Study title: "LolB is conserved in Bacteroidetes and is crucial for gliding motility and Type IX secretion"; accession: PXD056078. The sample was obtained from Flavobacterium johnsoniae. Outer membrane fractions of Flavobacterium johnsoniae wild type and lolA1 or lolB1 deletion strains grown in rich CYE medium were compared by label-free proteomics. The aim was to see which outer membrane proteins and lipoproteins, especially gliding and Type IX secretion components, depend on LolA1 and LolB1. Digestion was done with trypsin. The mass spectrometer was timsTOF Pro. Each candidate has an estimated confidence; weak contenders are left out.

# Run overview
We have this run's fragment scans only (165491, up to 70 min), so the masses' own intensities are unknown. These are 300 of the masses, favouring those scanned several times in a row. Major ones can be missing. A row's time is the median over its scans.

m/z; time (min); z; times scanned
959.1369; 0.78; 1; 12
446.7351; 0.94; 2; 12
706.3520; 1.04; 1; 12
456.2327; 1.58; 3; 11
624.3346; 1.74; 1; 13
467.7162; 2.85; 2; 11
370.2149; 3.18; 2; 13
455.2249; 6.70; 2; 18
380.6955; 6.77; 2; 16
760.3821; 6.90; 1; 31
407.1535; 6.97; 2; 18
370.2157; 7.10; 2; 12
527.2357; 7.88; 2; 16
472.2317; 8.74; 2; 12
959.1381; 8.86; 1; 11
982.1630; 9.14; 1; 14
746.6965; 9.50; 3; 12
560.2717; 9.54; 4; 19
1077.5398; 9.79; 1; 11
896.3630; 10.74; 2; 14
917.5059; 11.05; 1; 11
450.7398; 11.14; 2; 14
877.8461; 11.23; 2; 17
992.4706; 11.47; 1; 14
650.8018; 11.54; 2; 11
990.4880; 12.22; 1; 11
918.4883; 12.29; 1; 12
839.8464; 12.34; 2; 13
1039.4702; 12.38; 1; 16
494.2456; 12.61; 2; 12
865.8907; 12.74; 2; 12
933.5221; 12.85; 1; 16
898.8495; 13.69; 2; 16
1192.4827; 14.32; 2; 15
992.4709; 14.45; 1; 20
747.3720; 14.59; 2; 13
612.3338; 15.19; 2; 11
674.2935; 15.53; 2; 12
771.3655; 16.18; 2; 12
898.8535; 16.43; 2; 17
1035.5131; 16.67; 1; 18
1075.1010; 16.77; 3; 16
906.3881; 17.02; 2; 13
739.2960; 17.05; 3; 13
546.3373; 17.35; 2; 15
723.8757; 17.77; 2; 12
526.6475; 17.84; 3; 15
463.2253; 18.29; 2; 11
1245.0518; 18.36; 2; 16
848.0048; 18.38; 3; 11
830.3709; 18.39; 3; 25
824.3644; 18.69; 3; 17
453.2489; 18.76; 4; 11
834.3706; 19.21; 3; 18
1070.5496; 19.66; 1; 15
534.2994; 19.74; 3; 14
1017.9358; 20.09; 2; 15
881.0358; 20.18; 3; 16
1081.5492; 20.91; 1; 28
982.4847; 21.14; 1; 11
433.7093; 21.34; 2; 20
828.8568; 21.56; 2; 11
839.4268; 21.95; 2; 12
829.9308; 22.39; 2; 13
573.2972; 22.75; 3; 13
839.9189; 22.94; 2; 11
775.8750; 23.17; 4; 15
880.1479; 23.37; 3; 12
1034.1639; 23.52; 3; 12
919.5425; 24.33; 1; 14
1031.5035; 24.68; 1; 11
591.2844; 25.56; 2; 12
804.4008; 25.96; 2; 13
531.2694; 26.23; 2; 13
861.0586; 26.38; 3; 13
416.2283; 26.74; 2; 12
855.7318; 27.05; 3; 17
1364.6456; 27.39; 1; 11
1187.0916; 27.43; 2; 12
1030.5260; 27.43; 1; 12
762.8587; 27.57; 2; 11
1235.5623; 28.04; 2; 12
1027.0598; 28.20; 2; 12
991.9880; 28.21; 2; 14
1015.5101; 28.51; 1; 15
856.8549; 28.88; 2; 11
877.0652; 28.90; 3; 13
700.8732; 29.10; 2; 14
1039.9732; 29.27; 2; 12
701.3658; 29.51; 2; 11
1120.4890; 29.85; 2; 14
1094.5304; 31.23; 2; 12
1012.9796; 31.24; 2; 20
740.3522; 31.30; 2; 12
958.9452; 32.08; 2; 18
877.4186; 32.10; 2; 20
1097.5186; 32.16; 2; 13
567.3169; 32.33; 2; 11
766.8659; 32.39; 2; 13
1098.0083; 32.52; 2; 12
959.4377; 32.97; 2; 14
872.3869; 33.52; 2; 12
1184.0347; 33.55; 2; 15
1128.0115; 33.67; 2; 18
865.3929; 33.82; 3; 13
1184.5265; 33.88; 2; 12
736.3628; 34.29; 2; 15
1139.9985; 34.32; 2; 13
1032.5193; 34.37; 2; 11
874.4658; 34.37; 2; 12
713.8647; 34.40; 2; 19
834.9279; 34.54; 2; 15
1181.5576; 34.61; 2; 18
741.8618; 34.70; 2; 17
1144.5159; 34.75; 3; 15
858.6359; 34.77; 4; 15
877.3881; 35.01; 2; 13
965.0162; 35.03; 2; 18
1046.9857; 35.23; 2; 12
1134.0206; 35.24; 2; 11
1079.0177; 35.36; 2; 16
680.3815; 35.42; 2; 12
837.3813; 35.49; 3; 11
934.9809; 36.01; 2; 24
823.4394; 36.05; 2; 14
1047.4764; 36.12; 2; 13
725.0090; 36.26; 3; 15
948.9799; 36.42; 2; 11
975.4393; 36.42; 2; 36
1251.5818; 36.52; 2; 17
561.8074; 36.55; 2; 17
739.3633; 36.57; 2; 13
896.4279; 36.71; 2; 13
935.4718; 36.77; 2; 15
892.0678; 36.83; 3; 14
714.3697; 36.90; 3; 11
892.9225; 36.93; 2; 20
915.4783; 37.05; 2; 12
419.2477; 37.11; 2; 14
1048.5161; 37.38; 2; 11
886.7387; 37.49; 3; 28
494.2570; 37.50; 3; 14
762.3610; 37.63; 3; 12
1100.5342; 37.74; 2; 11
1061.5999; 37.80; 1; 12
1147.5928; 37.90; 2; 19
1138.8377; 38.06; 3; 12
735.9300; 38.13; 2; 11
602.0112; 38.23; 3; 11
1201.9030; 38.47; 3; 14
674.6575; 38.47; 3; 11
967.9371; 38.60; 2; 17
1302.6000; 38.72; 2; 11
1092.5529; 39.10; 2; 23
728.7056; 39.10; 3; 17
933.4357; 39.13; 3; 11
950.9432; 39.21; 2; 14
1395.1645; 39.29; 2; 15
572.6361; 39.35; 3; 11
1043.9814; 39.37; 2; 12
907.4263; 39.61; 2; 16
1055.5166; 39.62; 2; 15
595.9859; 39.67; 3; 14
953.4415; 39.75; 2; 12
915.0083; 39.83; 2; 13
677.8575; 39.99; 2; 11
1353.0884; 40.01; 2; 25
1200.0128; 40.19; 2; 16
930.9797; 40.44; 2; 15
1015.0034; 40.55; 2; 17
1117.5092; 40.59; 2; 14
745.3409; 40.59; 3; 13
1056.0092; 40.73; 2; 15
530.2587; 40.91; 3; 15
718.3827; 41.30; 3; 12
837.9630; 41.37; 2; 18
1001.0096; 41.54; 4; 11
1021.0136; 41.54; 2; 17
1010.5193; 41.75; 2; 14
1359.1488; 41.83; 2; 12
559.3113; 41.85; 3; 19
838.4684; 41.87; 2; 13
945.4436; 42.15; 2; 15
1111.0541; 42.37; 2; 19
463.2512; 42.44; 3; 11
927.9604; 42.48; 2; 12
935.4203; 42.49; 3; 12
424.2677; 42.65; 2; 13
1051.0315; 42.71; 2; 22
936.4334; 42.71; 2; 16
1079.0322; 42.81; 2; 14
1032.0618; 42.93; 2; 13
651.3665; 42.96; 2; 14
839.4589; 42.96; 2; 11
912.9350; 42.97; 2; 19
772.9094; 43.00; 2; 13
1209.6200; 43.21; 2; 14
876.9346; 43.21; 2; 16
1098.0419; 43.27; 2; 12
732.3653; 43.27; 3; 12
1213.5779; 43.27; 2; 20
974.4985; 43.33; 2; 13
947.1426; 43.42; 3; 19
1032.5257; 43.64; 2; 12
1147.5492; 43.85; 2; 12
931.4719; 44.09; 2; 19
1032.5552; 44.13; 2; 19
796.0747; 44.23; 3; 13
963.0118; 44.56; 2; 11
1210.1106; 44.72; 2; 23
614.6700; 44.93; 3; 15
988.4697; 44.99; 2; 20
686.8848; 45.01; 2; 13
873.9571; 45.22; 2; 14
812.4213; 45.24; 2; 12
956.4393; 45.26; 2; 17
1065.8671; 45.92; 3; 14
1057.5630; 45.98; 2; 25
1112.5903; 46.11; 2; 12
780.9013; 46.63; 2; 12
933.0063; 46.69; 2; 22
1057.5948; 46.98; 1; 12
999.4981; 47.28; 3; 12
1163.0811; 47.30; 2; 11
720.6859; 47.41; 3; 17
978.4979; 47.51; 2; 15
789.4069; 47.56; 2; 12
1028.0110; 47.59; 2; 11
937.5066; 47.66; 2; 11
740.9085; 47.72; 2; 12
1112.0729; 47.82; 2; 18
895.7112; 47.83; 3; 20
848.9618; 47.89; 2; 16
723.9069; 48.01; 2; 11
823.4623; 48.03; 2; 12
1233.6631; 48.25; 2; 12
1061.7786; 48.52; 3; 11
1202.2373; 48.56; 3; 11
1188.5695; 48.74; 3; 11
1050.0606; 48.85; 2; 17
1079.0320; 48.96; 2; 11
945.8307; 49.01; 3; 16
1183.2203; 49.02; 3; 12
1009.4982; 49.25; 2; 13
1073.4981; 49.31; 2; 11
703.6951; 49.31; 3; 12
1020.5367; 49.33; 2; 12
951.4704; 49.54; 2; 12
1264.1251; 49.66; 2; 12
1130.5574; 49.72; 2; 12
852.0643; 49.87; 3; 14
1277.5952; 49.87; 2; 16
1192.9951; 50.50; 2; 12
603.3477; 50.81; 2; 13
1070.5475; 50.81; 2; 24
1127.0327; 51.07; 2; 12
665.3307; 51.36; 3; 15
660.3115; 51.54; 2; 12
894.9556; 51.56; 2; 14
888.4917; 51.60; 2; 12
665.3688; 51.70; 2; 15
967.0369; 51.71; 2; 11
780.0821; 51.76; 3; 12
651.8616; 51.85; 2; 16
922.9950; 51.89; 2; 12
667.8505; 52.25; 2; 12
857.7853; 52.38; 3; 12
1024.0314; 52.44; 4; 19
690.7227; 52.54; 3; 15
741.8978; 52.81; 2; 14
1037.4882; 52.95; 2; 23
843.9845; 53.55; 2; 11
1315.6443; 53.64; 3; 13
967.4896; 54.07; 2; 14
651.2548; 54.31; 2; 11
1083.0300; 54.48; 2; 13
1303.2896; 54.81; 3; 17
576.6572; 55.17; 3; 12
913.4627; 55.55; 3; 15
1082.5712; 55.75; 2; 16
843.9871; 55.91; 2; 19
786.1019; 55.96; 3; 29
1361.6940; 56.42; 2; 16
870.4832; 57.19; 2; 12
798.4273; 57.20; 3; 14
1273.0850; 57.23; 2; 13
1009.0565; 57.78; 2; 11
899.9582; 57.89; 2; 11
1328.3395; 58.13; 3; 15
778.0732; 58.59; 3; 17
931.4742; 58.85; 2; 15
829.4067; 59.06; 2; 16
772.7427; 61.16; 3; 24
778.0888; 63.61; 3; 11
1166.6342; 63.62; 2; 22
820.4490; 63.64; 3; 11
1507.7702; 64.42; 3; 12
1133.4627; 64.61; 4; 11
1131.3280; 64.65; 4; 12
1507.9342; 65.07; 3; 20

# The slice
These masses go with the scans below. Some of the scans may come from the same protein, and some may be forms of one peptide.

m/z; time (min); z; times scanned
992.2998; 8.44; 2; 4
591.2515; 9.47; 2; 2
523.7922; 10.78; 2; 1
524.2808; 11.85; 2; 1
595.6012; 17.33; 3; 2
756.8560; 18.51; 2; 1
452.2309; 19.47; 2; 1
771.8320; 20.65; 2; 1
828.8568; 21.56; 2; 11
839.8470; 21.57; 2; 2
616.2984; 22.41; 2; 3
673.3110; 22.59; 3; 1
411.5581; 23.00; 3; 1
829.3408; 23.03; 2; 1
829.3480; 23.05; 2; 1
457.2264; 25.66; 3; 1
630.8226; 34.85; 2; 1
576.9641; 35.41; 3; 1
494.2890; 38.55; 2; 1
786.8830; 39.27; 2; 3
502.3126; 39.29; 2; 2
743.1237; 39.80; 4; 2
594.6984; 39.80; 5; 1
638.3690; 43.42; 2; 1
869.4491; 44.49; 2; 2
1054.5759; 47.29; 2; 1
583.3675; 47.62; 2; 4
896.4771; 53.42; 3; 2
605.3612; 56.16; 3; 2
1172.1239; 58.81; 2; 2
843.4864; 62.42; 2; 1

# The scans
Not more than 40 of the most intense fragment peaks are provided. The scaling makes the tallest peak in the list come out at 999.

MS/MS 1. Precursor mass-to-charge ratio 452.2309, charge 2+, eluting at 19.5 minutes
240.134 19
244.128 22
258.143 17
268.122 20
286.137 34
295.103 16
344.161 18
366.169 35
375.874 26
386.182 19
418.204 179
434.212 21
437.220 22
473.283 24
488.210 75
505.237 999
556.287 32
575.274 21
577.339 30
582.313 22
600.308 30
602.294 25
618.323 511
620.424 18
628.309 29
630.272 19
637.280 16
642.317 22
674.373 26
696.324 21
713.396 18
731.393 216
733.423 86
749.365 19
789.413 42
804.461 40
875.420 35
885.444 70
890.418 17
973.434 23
Assigned peaks:
418.204,y4
505.237,y5
618.323,y6
731.393,y7
286.137,b3
600.308,b7
344.161,y3-NH3
488.210,y5-NH3
713.396,y7-H2O
258.143,a3
Likeliest peptide: GDLLSGGER 99%
Protein: Lipopolysaccharide export system ATP-binding protein (SAMN05444388_103272, A0A1M7DH59)

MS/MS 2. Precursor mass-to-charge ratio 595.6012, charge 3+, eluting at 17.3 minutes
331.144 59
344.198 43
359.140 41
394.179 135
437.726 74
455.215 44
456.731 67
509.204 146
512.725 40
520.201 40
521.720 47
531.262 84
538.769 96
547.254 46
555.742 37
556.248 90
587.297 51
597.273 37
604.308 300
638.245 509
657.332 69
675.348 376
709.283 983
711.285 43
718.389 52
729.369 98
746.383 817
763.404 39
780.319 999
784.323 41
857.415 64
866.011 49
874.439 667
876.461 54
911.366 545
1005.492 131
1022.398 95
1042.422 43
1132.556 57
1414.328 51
Assigned peaks:
394.179,y3
509.204,y4
638.245,y5
709.283,y6
780.319,y7
911.366,y8
555.742,y10^2
344.198,b3
604.308,b5
675.348,b6
746.383,b7
874.439,b8
437.726,b8^2
1005.492,b9
538.769,b10^2
1022.398,y9-NH3
657.332,b6-H2O
729.369,b7-NH3
857.415,b8-NH3
718.389,a7
331.144,internal-AQM
Likeliest peptide: KNTPYAAQMAAEDC[Carbamidomethyl]SK 99%
Protein: Small ribosomal subunit protein uS11 (rpsK, A5FN17)

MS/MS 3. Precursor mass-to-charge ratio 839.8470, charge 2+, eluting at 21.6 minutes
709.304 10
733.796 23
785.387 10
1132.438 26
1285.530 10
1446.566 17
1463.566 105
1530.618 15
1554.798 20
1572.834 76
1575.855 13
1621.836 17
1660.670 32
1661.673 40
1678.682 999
Assigned peaks:
1132.438,y10
1463.566,y13
1285.530,b12
1446.566,y13-NH3
1678.682,prec
Likeliest peptide: NTPYAAQMAAEDC[Carbamidomethyl]SK with a sodium ion in place of a proton (+21.982 Da); the site is not settled 40%; alternatively other 60%
Protein: Small ribosomal subunit protein uS11 (rpsK, A5FN17), if the peptide is right

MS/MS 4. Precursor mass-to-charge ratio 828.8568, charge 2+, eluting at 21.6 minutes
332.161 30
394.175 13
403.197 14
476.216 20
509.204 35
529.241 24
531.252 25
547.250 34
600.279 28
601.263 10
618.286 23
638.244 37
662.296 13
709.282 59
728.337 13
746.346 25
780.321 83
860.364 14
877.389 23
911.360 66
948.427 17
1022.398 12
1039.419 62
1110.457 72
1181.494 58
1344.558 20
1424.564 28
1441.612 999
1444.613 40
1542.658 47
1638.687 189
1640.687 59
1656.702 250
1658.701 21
Relative to scan 2, this peptide measures about 128.08 Da lighter. The peaks in common include that scan's y3, y4, y5, y6, y7 and y8. Moved by the same mass: scan 2's b5 to 476.216 (b4 here), b7 to 618.286 (b6 here), b8 to 746.346 (b7 here), b9 to 877.389 (b8 here).
Assigned peaks:
394.175,y3
509.204,y4
638.244,y5
709.282,y6
780.321,y7
911.360,y8
1039.419,y9
1110.457,y10
1181.494,y11
1344.558,y12
1441.612,y13
1542.658,y14
476.216,b4
547.250,b5
618.286,b6
746.346,b7
877.389,b8
948.427,b9
1022.398,y9-NH3
529.241,b5-H2O
600.279,b6-H2O
601.263,b6-NH3
728.337,b7-H2O
860.364,b8-NH3
1656.702,prec
332.161,internal-PYA
403.197,internal-PYAA
662.296,internal-PYAAQM
Likeliest peptide: NTPYAAQMAAEDC[Carbamidomethyl]SK 99%
Protein: Small ribosomal subunit protein uS11 (rpsK, A5FN17)

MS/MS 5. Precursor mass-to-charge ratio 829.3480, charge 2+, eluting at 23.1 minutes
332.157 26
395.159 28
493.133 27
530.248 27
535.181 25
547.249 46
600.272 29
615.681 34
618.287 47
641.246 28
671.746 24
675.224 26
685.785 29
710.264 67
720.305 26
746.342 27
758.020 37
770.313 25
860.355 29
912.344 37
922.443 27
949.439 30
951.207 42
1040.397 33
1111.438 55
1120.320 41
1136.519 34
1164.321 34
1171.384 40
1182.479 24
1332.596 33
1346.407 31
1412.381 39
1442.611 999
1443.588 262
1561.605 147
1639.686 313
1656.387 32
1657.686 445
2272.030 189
Assigned peaks: none
Likeliest peptide: none found

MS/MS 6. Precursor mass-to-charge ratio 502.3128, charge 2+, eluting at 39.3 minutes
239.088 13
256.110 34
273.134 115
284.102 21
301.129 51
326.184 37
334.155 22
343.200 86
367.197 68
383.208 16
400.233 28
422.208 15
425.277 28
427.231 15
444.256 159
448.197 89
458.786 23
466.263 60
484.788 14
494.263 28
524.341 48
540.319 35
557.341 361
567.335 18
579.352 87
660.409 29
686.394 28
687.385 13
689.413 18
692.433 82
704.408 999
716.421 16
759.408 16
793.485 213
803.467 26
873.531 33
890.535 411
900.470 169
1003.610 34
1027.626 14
Assigned peaks:
579.352,y5
692.433,y6
425.277,b4
Likeliest peptide: TPIIFLTAK 30%; alternatively other 70%
Protein: Two component transcriptional regulator, winged helix family (Fjoh_2880, A5FFW8), if the peptide is right
Likely interfering peptide: NWFLTPAR (2+, m/z 502.77): b2 301.129, y4 444.256, b3 448.197, y5 557.341, y6 704.408

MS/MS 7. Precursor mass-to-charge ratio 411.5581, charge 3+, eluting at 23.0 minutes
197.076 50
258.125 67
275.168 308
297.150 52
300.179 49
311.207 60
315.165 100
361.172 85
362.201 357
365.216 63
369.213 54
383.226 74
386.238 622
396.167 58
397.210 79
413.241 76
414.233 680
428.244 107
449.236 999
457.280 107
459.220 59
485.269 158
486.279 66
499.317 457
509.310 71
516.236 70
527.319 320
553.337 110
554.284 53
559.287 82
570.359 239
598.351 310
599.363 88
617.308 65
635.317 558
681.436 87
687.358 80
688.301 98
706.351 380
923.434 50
Assigned peaks:
275.168,y3
362.201,y4
449.236,y5
635.317,y6
706.351,y7
315.165,b3
414.233,b4
527.319,b5
598.351,b6
617.308,y6-H2O
297.150,b3-H2O
397.210,b4-NH3
509.310,b5-H2O
386.238,a4
570.359,a6
258.125,internal-AW
413.241,internal-EVIA
Likeliest peptide: KGEVIAWSSAGK 99%
Protein: Small ribosomal subunit protein uS11 (rpsK, A5FN17)

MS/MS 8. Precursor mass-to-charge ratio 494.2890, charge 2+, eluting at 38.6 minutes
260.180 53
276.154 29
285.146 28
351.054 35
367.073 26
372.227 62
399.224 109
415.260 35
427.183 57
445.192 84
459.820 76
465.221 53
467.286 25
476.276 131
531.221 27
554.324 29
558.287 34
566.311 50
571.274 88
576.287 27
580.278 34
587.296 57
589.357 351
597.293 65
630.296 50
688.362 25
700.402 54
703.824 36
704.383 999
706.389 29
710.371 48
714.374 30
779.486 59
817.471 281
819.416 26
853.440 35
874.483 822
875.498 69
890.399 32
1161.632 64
Assigned peaks:
476.276,y4
589.357,y5
704.383,y6
817.471,y7
874.483,y8
399.224,b4
710.371,b7-H2O
445.192,internal-DISE
Likeliest peptide: LGIDISEIK 99%
Protein: ArsR family transcriptional regulator (Fjoh_4694, A5FAS5)

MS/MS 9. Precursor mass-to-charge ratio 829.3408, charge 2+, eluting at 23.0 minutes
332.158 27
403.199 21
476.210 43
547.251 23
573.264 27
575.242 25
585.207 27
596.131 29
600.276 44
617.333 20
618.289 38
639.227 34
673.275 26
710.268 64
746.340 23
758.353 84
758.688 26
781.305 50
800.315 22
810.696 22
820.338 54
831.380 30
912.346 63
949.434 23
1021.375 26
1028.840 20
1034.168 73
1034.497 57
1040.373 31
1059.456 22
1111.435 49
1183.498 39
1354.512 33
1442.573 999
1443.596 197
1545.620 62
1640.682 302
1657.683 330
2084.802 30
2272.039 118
Assigned peaks: none
Likeliest peptide: unknown

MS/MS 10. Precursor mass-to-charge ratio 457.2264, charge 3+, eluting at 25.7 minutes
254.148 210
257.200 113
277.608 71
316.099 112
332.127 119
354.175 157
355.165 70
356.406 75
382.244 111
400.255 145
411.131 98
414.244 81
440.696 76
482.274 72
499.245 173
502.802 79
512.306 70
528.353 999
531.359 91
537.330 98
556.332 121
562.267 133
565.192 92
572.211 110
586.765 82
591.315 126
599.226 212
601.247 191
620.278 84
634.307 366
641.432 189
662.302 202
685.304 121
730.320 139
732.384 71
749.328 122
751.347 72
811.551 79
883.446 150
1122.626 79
Assigned peaks: none
Likeliest peptide: unassigned

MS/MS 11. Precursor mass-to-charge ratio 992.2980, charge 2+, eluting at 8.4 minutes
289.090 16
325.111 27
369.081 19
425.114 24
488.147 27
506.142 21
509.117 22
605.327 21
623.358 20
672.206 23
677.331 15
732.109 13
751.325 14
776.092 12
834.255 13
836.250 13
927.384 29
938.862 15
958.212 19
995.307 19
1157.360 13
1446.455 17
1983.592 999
Assigned peaks: none
Likeliest peptide: no peptide assigned

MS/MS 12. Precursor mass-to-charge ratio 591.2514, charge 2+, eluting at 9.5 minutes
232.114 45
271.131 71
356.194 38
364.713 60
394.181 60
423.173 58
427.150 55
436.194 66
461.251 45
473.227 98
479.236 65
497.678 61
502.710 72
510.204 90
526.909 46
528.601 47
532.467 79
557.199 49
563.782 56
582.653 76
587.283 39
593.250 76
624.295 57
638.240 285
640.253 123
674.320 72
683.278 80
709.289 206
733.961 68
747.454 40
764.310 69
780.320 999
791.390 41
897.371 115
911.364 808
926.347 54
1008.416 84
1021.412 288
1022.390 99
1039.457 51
Relative to scan 4, the neutral mass is about 475.21 Da lighter. The peaks in common include that scan's y3, y5, y6, y7 and y8. Shifted by that mass: that scan's b9 to 473.227 (b5 here).
Assigned peaks:
394.181,y3
638.240,y5
709.289,y6
780.320,y7
911.364,y8
473.227,b5
1021.412,y9-H2O
1022.390,y9-NH3
Likeliest peptide: AAQMAAEDC[Carbamidomethyl]SK 99%
Protein: Small ribosomal subunit protein uS11 (rpsK, A5FN17)

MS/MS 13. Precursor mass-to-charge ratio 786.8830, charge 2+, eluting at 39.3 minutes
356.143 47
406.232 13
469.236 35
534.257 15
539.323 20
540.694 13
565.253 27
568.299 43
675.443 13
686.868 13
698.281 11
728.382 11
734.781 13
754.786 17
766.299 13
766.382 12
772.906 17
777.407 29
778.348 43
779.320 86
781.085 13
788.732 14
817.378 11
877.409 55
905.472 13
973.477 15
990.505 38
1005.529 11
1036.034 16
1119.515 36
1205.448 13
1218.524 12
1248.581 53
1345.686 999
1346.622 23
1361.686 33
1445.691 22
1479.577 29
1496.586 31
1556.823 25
Assigned peaks:
778.348,y6
877.409,y7
990.505,y8
1119.515,y9
1248.581,y10
973.477,y8-NH3
565.253,b6-H2O
777.407,b8-H2O
Likeliest peptide: AGVPEELVEDEMVR 90%
Protein: Lipopolysaccharide export system ATP-binding protein (SAMN05444388_103272, A0A1M7DH59)

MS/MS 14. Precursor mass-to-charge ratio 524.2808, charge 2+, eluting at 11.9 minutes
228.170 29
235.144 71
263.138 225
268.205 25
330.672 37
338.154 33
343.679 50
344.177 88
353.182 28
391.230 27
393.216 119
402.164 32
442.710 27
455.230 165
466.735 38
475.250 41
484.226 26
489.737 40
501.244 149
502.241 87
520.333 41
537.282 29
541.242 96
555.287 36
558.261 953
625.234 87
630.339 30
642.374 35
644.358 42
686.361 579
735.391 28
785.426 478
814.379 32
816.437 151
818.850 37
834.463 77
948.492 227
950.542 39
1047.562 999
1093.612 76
Assigned peaks:
501.244,y5
558.261,y6
686.361,y7
343.679,y7^2
785.426,y8
393.216,y8^2
948.492,y9
263.138,b2
816.437,b8
541.242,y6-NH3
235.144,a2
1047.562,prec
228.170,internal-VK
Likeliest peptide: VYVKGPGN[Deamidated]GR 90%
Protein: Small ribosomal subunit protein uS11 (rpsK, A5FN17)

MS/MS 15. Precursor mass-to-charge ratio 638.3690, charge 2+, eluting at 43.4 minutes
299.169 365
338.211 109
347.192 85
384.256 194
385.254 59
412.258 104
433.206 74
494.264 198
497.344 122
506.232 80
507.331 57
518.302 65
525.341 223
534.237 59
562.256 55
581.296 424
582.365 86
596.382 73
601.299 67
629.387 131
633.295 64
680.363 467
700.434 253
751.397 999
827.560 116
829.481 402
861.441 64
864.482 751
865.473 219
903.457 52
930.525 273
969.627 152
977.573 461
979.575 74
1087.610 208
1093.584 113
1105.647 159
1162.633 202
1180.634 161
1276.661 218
Assigned peaks:
347.192,y3
494.264,y4
581.296,y5
680.363,y6
751.397,y7
864.482,y8
977.573,y9
1105.647,y10
1162.633,y11
299.169,b3
412.258,b4
525.341,b5
596.382,b6
1087.610,y10-H2O
507.331,b5-H2O
497.344,a5
Likeliest peptide: LGQLLAVSFAEK 99%
Protein: ArsR family transcriptional regulator (Fjoh_4694, A5FAS5)

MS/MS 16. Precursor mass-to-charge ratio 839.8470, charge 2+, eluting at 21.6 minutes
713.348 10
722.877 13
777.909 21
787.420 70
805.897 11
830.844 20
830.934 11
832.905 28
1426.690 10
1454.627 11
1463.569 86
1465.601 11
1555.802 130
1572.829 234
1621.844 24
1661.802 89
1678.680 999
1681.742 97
Assigned peaks:
1463.569,y13
830.844,prec-H2O^2
1678.680,prec
Likeliest peptide: NTPYAAQMAAEDC[Carbamidomethyl]SK, carrying a sodium ion in place of a proton (+21.982 Da) at an undetermined site 40%; alternatively other 60%
Protein: Small ribosomal subunit protein uS11 (rpsK, A5FN17), if the peptide is right

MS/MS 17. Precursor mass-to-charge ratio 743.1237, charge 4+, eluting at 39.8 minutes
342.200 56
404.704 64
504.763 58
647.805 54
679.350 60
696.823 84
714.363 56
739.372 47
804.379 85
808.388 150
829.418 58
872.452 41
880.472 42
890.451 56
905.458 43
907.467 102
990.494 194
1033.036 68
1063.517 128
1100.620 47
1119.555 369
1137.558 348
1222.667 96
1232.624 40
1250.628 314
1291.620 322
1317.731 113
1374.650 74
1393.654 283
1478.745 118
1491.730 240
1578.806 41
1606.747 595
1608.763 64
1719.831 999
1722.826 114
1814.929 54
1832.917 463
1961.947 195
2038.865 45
Assigned peaks:
714.363,y6
1063.517,y9
1291.620,y11
696.823,y12^2
1491.730,y13
1606.747,y14
1719.831,y15
1832.917,y16
1961.947,y17
679.350,b7
808.388,b8
404.704,b8^2
907.467,b9
504.763,b10^2
1137.558,b11
1250.628,b12
1478.745,b14
1374.650,y12-H2O
1814.929,y16-H2O
890.451,b9-NH3
990.494,b10-H2O
1119.555,b11-H2O
1232.624,b12-H2O
342.200,internal-IEV
Likeliest peptide: SIHNGGIEVTEIIDVTPMPHN[Deamidated]GC[Carbamidomethyl]RPPK 80%; alternatively other 20%
Protein: Small ribosomal subunit protein uS11 (rpsK, A5FN17), if the peptide is right

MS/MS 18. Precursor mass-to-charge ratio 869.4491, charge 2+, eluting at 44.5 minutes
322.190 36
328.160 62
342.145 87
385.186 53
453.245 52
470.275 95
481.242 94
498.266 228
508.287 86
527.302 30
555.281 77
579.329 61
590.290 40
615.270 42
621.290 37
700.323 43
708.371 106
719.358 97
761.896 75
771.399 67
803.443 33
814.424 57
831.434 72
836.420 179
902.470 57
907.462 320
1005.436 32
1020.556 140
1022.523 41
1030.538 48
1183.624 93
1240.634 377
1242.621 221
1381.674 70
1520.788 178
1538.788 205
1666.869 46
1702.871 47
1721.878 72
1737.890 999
Assigned peaks:
322.190,y2
508.287,y4
579.329,y5
708.371,y6
836.420,y7
907.462,y8
1020.556,y9
1183.624,y10
1240.634,y11
1538.788,y14
1666.869,y15
328.160,b3
385.186,b4
498.266,b5
555.281,b6
831.434,b8
902.470,b9
1030.538,b10
1520.788,y14-H2O
481.242,b5-NH3
814.424,b8-NH3
470.275,a5
803.443,a8
1737.890,prec
Likeliest peptide: AQQGIGYLAQEASVFR 99%
Protein: Lipopolysaccharide export system ATP-binding protein (SAMN05444388_103272, A0A1M7DH59)

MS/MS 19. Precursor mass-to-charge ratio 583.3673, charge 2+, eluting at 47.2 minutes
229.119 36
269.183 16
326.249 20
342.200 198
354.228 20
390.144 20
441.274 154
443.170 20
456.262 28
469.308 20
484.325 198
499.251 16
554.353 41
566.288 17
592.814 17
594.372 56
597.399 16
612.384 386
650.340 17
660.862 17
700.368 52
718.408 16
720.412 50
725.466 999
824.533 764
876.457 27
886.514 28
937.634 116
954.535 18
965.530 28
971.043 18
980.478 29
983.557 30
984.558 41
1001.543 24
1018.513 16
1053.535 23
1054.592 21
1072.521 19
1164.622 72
Assigned peaks:
824.533,y7
937.634,y8
469.308,y8^2
229.119,b2
342.200,b3
Likeliest peptide: IDLSKHIVLK 60%; alternatively other 40%
Protein: a variant or close relative of Two component transcriptional regulator, winged helix family (Fjoh_2880, A5FFW8), if the peptide is right

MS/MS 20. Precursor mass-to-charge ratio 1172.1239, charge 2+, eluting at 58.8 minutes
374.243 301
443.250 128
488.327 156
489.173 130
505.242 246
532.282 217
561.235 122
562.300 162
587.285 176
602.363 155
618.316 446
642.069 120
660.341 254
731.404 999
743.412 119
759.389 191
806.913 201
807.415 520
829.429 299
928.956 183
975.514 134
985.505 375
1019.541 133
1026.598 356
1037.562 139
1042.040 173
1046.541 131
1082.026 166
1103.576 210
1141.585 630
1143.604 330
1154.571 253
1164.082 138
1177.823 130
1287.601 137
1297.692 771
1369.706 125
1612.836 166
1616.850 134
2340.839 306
Assigned peaks:
660.341,y5
759.389,y6
1141.585,y10
1297.692,y12
1612.836,y15
806.913,y15^2
928.956,y17^2
985.505,y18^2
1042.040,y19^2
374.243,b3
602.363,b5
731.404,b6
975.514,b8
1046.541,b9
1103.576,b10
562.300,y10-H2O^2
587.285,internal-PFAGVD
Likeliest peptide: FILLDEPFAGVDPVAVEDIQR 99%
Protein: Lipopolysaccharide export system ATP-binding protein (SAMN05444388_103272, A0A1M7DH59)

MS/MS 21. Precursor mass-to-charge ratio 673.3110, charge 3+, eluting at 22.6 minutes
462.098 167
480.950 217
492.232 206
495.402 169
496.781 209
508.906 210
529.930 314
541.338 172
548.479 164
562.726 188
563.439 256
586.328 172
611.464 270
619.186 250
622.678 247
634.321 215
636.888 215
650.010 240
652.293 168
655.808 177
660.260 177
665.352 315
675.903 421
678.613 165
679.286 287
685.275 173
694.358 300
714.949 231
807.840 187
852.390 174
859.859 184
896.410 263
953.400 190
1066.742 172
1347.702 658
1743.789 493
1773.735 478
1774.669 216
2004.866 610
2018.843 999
Assigned peaks: none
Likeliest peptide: no reliable match

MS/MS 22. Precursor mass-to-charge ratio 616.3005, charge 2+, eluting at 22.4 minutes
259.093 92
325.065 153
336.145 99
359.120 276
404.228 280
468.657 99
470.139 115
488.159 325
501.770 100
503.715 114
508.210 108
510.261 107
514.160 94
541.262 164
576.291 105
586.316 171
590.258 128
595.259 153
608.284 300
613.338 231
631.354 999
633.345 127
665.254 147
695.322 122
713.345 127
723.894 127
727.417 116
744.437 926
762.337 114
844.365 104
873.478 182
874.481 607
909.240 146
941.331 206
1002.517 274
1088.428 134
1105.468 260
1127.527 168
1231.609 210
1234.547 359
Assigned peaks:
404.228,y3
631.354,y5
744.437,y6
873.478,y7
1002.517,y8
501.770,y8^2
359.120,b3
488.159,b4
613.338,y5-H2O
727.417,y6-NH3
259.093,internal-EE
Likeliest peptide: NDEEINLTQR 99%
Protein: Two component transcriptional regulator, winged helix family (Fjoh_2880, A5FFW8)

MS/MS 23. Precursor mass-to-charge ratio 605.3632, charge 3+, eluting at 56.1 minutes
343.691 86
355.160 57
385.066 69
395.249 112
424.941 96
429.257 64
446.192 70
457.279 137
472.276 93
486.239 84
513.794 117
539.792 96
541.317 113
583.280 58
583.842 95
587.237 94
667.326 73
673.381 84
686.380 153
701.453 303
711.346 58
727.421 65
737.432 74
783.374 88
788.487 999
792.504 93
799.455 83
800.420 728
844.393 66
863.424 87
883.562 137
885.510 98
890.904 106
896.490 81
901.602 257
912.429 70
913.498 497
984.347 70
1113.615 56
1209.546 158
Assigned peaks:
701.453,y6
788.487,y7
686.380,b6
343.691,b6^2
800.420,b7
913.498,b8
513.794,b9^2
1113.615,b10
727.421,b13^2
472.276,y4-NH3
883.562,y8-H2O
783.374,b7-NH3
896.490,b8-NH3
885.510,a8
Likeliest peptide: KLSIEDNILSVLQLTK 90%
Protein: Lipopolysaccharide export system ATP-binding protein (SAMN05444388_103272, A0A1M7DH59)

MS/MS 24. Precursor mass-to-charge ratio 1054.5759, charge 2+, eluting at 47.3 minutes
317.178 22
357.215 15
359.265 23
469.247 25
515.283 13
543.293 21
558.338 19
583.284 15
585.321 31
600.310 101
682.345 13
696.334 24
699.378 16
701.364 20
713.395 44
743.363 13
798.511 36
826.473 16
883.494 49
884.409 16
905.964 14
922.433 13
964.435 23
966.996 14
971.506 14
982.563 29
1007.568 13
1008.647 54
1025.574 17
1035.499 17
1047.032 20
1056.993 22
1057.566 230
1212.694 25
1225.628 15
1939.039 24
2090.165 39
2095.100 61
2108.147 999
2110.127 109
Assigned peaks:
543.293,y6
600.310,y7
713.395,y8
826.473,y9
883.494,y10
982.563,y11
357.215,b4
585.321,b6
699.378,b7
1225.628,b12
583.284,y7-NH3
682.345,b7-NH3
Likeliest peptide: GISVEVNQGEIVGLLGPNGAGK 90%
Protein: Lipopolysaccharide export system ATP-binding protein (SAMN05444388_103272, A0A1M7DH59)

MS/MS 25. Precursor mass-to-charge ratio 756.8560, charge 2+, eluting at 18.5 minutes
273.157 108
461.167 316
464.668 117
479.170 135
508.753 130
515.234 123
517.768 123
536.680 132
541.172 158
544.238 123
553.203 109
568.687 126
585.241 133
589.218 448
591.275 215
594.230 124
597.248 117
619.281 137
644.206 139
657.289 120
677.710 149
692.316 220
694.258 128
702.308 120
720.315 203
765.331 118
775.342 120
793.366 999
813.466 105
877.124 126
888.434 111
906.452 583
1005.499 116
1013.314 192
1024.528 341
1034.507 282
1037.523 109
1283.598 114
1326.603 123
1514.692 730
Assigned peaks:
591.275,y6
692.316,y7
793.366,y8
906.452,y9
1034.507,y10
517.768,y10^2
479.170,b4
720.315,b6
273.157,y3-H2O
888.434,y9-H2O
508.753,y10-H2O^2
619.281,y12-NH3^2
461.167,b4-H2O
589.218,b5-H2O
702.308,b6-H2O
Likeliest peptide: EEGYQITTANDGSK 90%
Protein: Two component transcriptional regulator, winged helix family (Fjoh_2880, A5FFW8)

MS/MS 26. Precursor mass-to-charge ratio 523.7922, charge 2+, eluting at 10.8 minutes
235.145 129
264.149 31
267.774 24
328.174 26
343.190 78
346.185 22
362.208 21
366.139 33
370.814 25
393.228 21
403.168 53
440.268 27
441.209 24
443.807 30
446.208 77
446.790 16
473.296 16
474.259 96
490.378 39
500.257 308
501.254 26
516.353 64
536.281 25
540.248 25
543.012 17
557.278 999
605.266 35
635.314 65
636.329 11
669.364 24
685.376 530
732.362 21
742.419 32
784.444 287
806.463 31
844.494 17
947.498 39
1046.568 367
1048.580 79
Compared with scan 14, this peptide measures about 0.98 Da lighter. Moved by the same mass, divided by the ion's charge: scan 14's y5 to 500.257, y6 to 557.278, y7 to 685.376, y7^2 to 343.190, y8 to 784.444.
Assigned peaks:
346.185,y3
500.257,y5
557.278,y6
685.376,y7
343.190,y7^2
784.444,y8
947.498,y9
474.259,y9^2
362.208,b3
328.174,y3-H2O
540.248,y6-NH3
235.145,a2
Likeliest peptide: VYVKGPGNGR 99%
Protein: Small ribosomal subunit protein uS11 (rpsK, A5FN17)

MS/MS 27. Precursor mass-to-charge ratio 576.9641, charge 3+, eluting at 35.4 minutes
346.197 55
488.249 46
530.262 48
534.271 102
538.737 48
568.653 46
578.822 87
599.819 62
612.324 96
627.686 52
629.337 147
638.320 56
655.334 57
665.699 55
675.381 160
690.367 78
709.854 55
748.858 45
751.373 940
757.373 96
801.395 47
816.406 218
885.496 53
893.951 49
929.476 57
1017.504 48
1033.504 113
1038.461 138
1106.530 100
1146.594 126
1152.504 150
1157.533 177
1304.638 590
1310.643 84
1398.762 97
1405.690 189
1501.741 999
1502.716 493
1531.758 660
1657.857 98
Assigned peaks:
690.367,y5
1033.504,y8
1146.594,y9
638.320,y10^2
1501.741,y12
751.373,y12^2
534.271,y13^3
Likeliest peptide: AGVPEELVEDEMVRR 90%
Protein: Lipopolysaccharide export system ATP-binding protein (SAMN05444388_103272, A0A1M7DH59)

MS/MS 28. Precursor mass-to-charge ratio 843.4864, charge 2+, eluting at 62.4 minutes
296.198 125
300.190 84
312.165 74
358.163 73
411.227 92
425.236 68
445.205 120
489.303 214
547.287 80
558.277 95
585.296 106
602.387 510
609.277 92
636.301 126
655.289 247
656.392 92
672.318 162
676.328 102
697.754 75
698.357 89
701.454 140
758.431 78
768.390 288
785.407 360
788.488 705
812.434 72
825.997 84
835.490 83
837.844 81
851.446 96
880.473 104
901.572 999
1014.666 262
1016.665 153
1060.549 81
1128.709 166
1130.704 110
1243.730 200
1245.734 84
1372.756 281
Relative to scan 23, this peptide measures about 128.11 Da lighter. Recurring here: scan 23's y6 and y7. Moved by the same mass: scan 23's b6 to 558.277 (b5 here), b7 to 672.318 (b6 here), b8 to 785.407 (b7 here).
Assigned peaks:
489.303,y4
602.387,y5
701.454,y6
788.488,y7
901.572,y8
1014.666,y9
1128.709,y10
1243.730,y11
1372.756,y12
558.277,b5
672.318,b6
785.407,b7
296.198,b3-H2O
425.236,b4-H2O
655.289,b6-NH3
768.390,b7-NH3
880.473,b8-H2O
300.190,internal-LSV
358.163,internal-IED
Likeliest peptide: LSIEDNILSVLQLTK 99%
Protein: Lipopolysaccharide export system ATP-binding protein (SAMN05444388_103272, A0A1M7DH59)

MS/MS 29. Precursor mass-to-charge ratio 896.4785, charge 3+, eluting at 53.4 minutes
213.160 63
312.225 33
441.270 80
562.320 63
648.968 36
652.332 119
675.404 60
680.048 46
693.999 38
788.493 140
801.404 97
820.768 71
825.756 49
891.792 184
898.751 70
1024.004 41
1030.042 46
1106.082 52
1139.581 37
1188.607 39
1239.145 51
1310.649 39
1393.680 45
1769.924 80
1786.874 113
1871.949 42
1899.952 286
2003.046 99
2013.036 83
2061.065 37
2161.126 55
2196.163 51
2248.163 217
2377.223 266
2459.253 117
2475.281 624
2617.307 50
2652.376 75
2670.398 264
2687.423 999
Assigned peaks:
562.320,y5
675.404,y6
788.493,y7
1030.042,y19^2
1188.607,y22^2
2475.281,y23
213.160,b2
312.225,b3
441.270,b4
1310.649,b13
1786.874,b17
1899.952,b18
2013.036,b19
1393.680,b14-H2O
1871.949,a18
2687.423,prec
Likeliest peptide: VIVESTGEAHISSTFNNIIISLTNK 90%
Protein: Small ribosomal subunit protein uS11 (rpsK, A5FN17)

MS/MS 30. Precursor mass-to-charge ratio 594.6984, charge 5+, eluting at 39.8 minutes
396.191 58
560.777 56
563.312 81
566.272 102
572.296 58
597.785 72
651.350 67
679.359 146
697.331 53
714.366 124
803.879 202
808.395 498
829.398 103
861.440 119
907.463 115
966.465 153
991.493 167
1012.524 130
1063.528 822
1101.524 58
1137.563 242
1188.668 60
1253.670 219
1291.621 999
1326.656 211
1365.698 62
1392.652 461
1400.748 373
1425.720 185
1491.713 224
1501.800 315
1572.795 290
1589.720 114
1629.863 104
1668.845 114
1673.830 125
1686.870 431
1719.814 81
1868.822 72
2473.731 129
Assigned peaks:
714.366,y6
829.398,y7
966.465,y8
1063.528,y9
597.785,y10^2
1291.621,y11
1392.652,y12
1491.713,y13
803.879,y14^2
1719.814,y15
566.272,b6
679.359,b7
808.395,b8
907.463,b9
1137.563,b11
1589.720,y14-NH3
396.191,b8-NH3^2
991.493,b10-NH3
560.777,b11-NH3^2
Likeliest peptide: SIHNGGIEVTEIIDVTPMPHN[Deamidated]GC[Carbamidomethyl]RPPK 98%
Protein: Small ribosomal subunit protein uS11 (rpsK, A5FN17)

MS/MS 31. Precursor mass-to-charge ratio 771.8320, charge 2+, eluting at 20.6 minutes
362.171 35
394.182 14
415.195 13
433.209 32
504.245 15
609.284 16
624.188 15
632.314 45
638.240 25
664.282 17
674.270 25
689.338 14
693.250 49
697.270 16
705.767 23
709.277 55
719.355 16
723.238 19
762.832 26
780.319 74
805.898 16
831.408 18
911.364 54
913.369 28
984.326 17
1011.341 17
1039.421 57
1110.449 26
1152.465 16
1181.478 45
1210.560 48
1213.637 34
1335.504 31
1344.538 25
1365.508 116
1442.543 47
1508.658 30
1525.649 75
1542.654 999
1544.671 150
Against scan 4, the neutral mass is about 114.05 Da lighter. The peaks in common include scan 4's y5, y6, y7, y8, y9, y10, y11 and y12. Shifted by that mass: that scan's b4 to 362.171 (b3 here), b5 to 433.209 (b4 here), b6 to 504.245 (b5 here).
Assigned peaks:
394.182,y3
638.240,y5
709.277,y6
780.319,y7
911.364,y8
1039.421,y9
1110.449,y10
1181.478,y11
1344.538,y12
362.171,b3
433.209,b4
504.245,b5
632.314,b6
415.195,b4-H2O
762.832,prec-H2O^2
1542.654,prec
Likeliest peptide: TPYAAQMAAEDC[Carbamidomethyl]SK 99%
Protein: Small ribosomal subunit protein uS11 (rpsK, A5FN17)

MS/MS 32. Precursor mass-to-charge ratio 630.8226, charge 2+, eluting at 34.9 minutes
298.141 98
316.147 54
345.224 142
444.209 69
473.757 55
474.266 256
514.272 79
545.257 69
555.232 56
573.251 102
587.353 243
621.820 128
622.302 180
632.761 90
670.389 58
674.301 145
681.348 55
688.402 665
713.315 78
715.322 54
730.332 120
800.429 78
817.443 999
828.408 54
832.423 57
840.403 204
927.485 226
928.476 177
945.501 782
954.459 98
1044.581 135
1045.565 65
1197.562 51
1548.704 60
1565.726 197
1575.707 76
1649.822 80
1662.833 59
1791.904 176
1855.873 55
Assigned peaks:
345.224,y3
474.266,y4
587.353,y5
688.402,y6
817.443,y7
945.501,y8
1044.581,y9
316.147,b3
444.209,b4
573.251,b5
674.301,b6
670.389,y6-H2O
927.485,y8-H2O
928.476,y8-NH3
514.272,y9-NH3^2
298.141,b3-H2O
545.257,a5
621.820,prec-H2O^2
Likeliest peptide: DTVQETIEGLR 99%
Protein: Two component transcriptional regulator, winged helix family (Fjoh_2880, A5FFW8)

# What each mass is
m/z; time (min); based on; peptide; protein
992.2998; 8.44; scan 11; unlabelled; -
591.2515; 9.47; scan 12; AAQMAAEDC[Carbamidomethyl]SK; rpsK
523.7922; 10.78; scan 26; VYVKGPGNGR; rpsK
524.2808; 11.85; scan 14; VYVKGPGN[Deamidated]GR; rpsK
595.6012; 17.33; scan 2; KNTPYAAQMAAEDC[Carbamidomethyl]SK; rpsK
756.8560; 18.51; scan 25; EEGYQITTANDGSK; Two component transcriptional regulator, winged helix family (A5FFW8)
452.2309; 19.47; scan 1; GDLLSGGER; Lipopolysaccharide export system ATP-binding protein (A0A1M7DH59)
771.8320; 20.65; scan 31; TPYAAQMAAEDC[Carbamidomethyl]SK; rpsK
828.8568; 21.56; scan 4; NTPYAAQMAAEDC[Carbamidomethyl]SK; rpsK
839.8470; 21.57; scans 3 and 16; NTPYAAQMAAEDC[Carbamidomethyl]SK plus a sodium ion in place of a proton (+21.982 Da), site not determined (only a guess); rpsK, if the peptide is right
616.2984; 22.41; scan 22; NDEEINLTQR; Two component transcriptional regulator, winged helix family (A5FFW8)
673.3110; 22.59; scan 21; unlabelled; -
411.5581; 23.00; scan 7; KGEVIAWSSAGK; rpsK
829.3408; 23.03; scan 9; unlabelled; -
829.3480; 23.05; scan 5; unlabelled; -
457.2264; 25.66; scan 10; unlabelled; -
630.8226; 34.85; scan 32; DTVQETIEGLR; Two component transcriptional regulator, winged helix family (A5FFW8)
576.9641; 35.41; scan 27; AGVPEELVEDEMVRR; Lipopolysaccharide export system ATP-binding protein (A0A1M7DH59)
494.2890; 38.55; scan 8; LGIDISEIK; ArsR family transcriptional regulator (A5FAS5)
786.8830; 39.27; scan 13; AGVPEELVEDEMVR; Lipopolysaccharide export system ATP-binding protein (A0A1M7DH59)
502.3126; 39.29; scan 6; TPIIFLTAK (only a guess); Two component transcriptional regulator, winged helix family (A5FFW8), if the peptide is right
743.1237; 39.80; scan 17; SIHNGGIEVTEIIDVTPMPHN[Deamidated]GC[Carbamidomethyl]RPPK (uncertain); rpsK, if the peptide is right
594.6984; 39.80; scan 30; SIHNGGIEVTEIIDVTPMPHN[Deamidated]GC[Carbamidomethyl]RPPK; rpsK
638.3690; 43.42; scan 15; LGQLLAVSFAEK; ArsR family transcriptional regulator (A5FAS5)
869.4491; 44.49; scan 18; AQQGIGYLAQEASVFR; Lipopolysaccharide export system ATP-binding protein (A0A1M7DH59)
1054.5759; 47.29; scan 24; GISVEVNQGEIVGLLGPNGAGK; Lipopolysaccharide export system ATP-binding protein (A0A1M7DH59)
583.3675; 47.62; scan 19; IDLSKHIVLK (uncertain); a variant or close relative of Two component transcriptional regulator, winged helix family (A5FFW8), if the peptide is right
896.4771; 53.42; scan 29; VIVESTGEAHISSTFNNIIISLTNK; rpsK
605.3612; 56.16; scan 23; KLSIEDNILSVLQLTK; Lipopolysaccharide export system ATP-binding protein (A0A1M7DH59)
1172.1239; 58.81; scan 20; FILLDEPFAGVDPVAVEDIQR; Lipopolysaccharide export system ATP-binding protein (A0A1M7DH59)
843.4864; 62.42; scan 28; LSIEDNILSVLQLTK; Lipopolysaccharide export system ATP-binding protein (A0A1M7DH59)

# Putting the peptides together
- Scans 1, 13, 18, 20, 23, 24, 27 and 28: 8 peptides of Lipopolysaccharide export system ATP-binding protein (SAMN05444388_103272, A0A1M7DH59). These scans cover residues 20-41, 75-106, 133-141, 156-176 and 216-230 of its 246 residues.
- Scans 2, 4, 7, 12, 14, 26, 29, 30 and 31: 8 peptides of Small ribosomal subunit protein uS11 (rpsK, A5FN17). These scans cover residues 11-47, 55-70, 82-91 and 97-123 of its 127 residues. Scans 3, 16 and 17 may belong here too.
- Scans 8 and 15: 2 peptides of ArsR family transcriptional regulator (Fjoh_4694, A5FAS5). These scans cover residues 22-33 and 59-67 of its 71 residues.
- Scans 22, 25 and 32: 3 peptides of Two component transcriptional regulator, winged helix family (Fjoh_2880, A5FFW8). These scans cover residues 22-35, 82-92 and 142-151 of its 220 residues. Scans 6 and 19 may belong here too.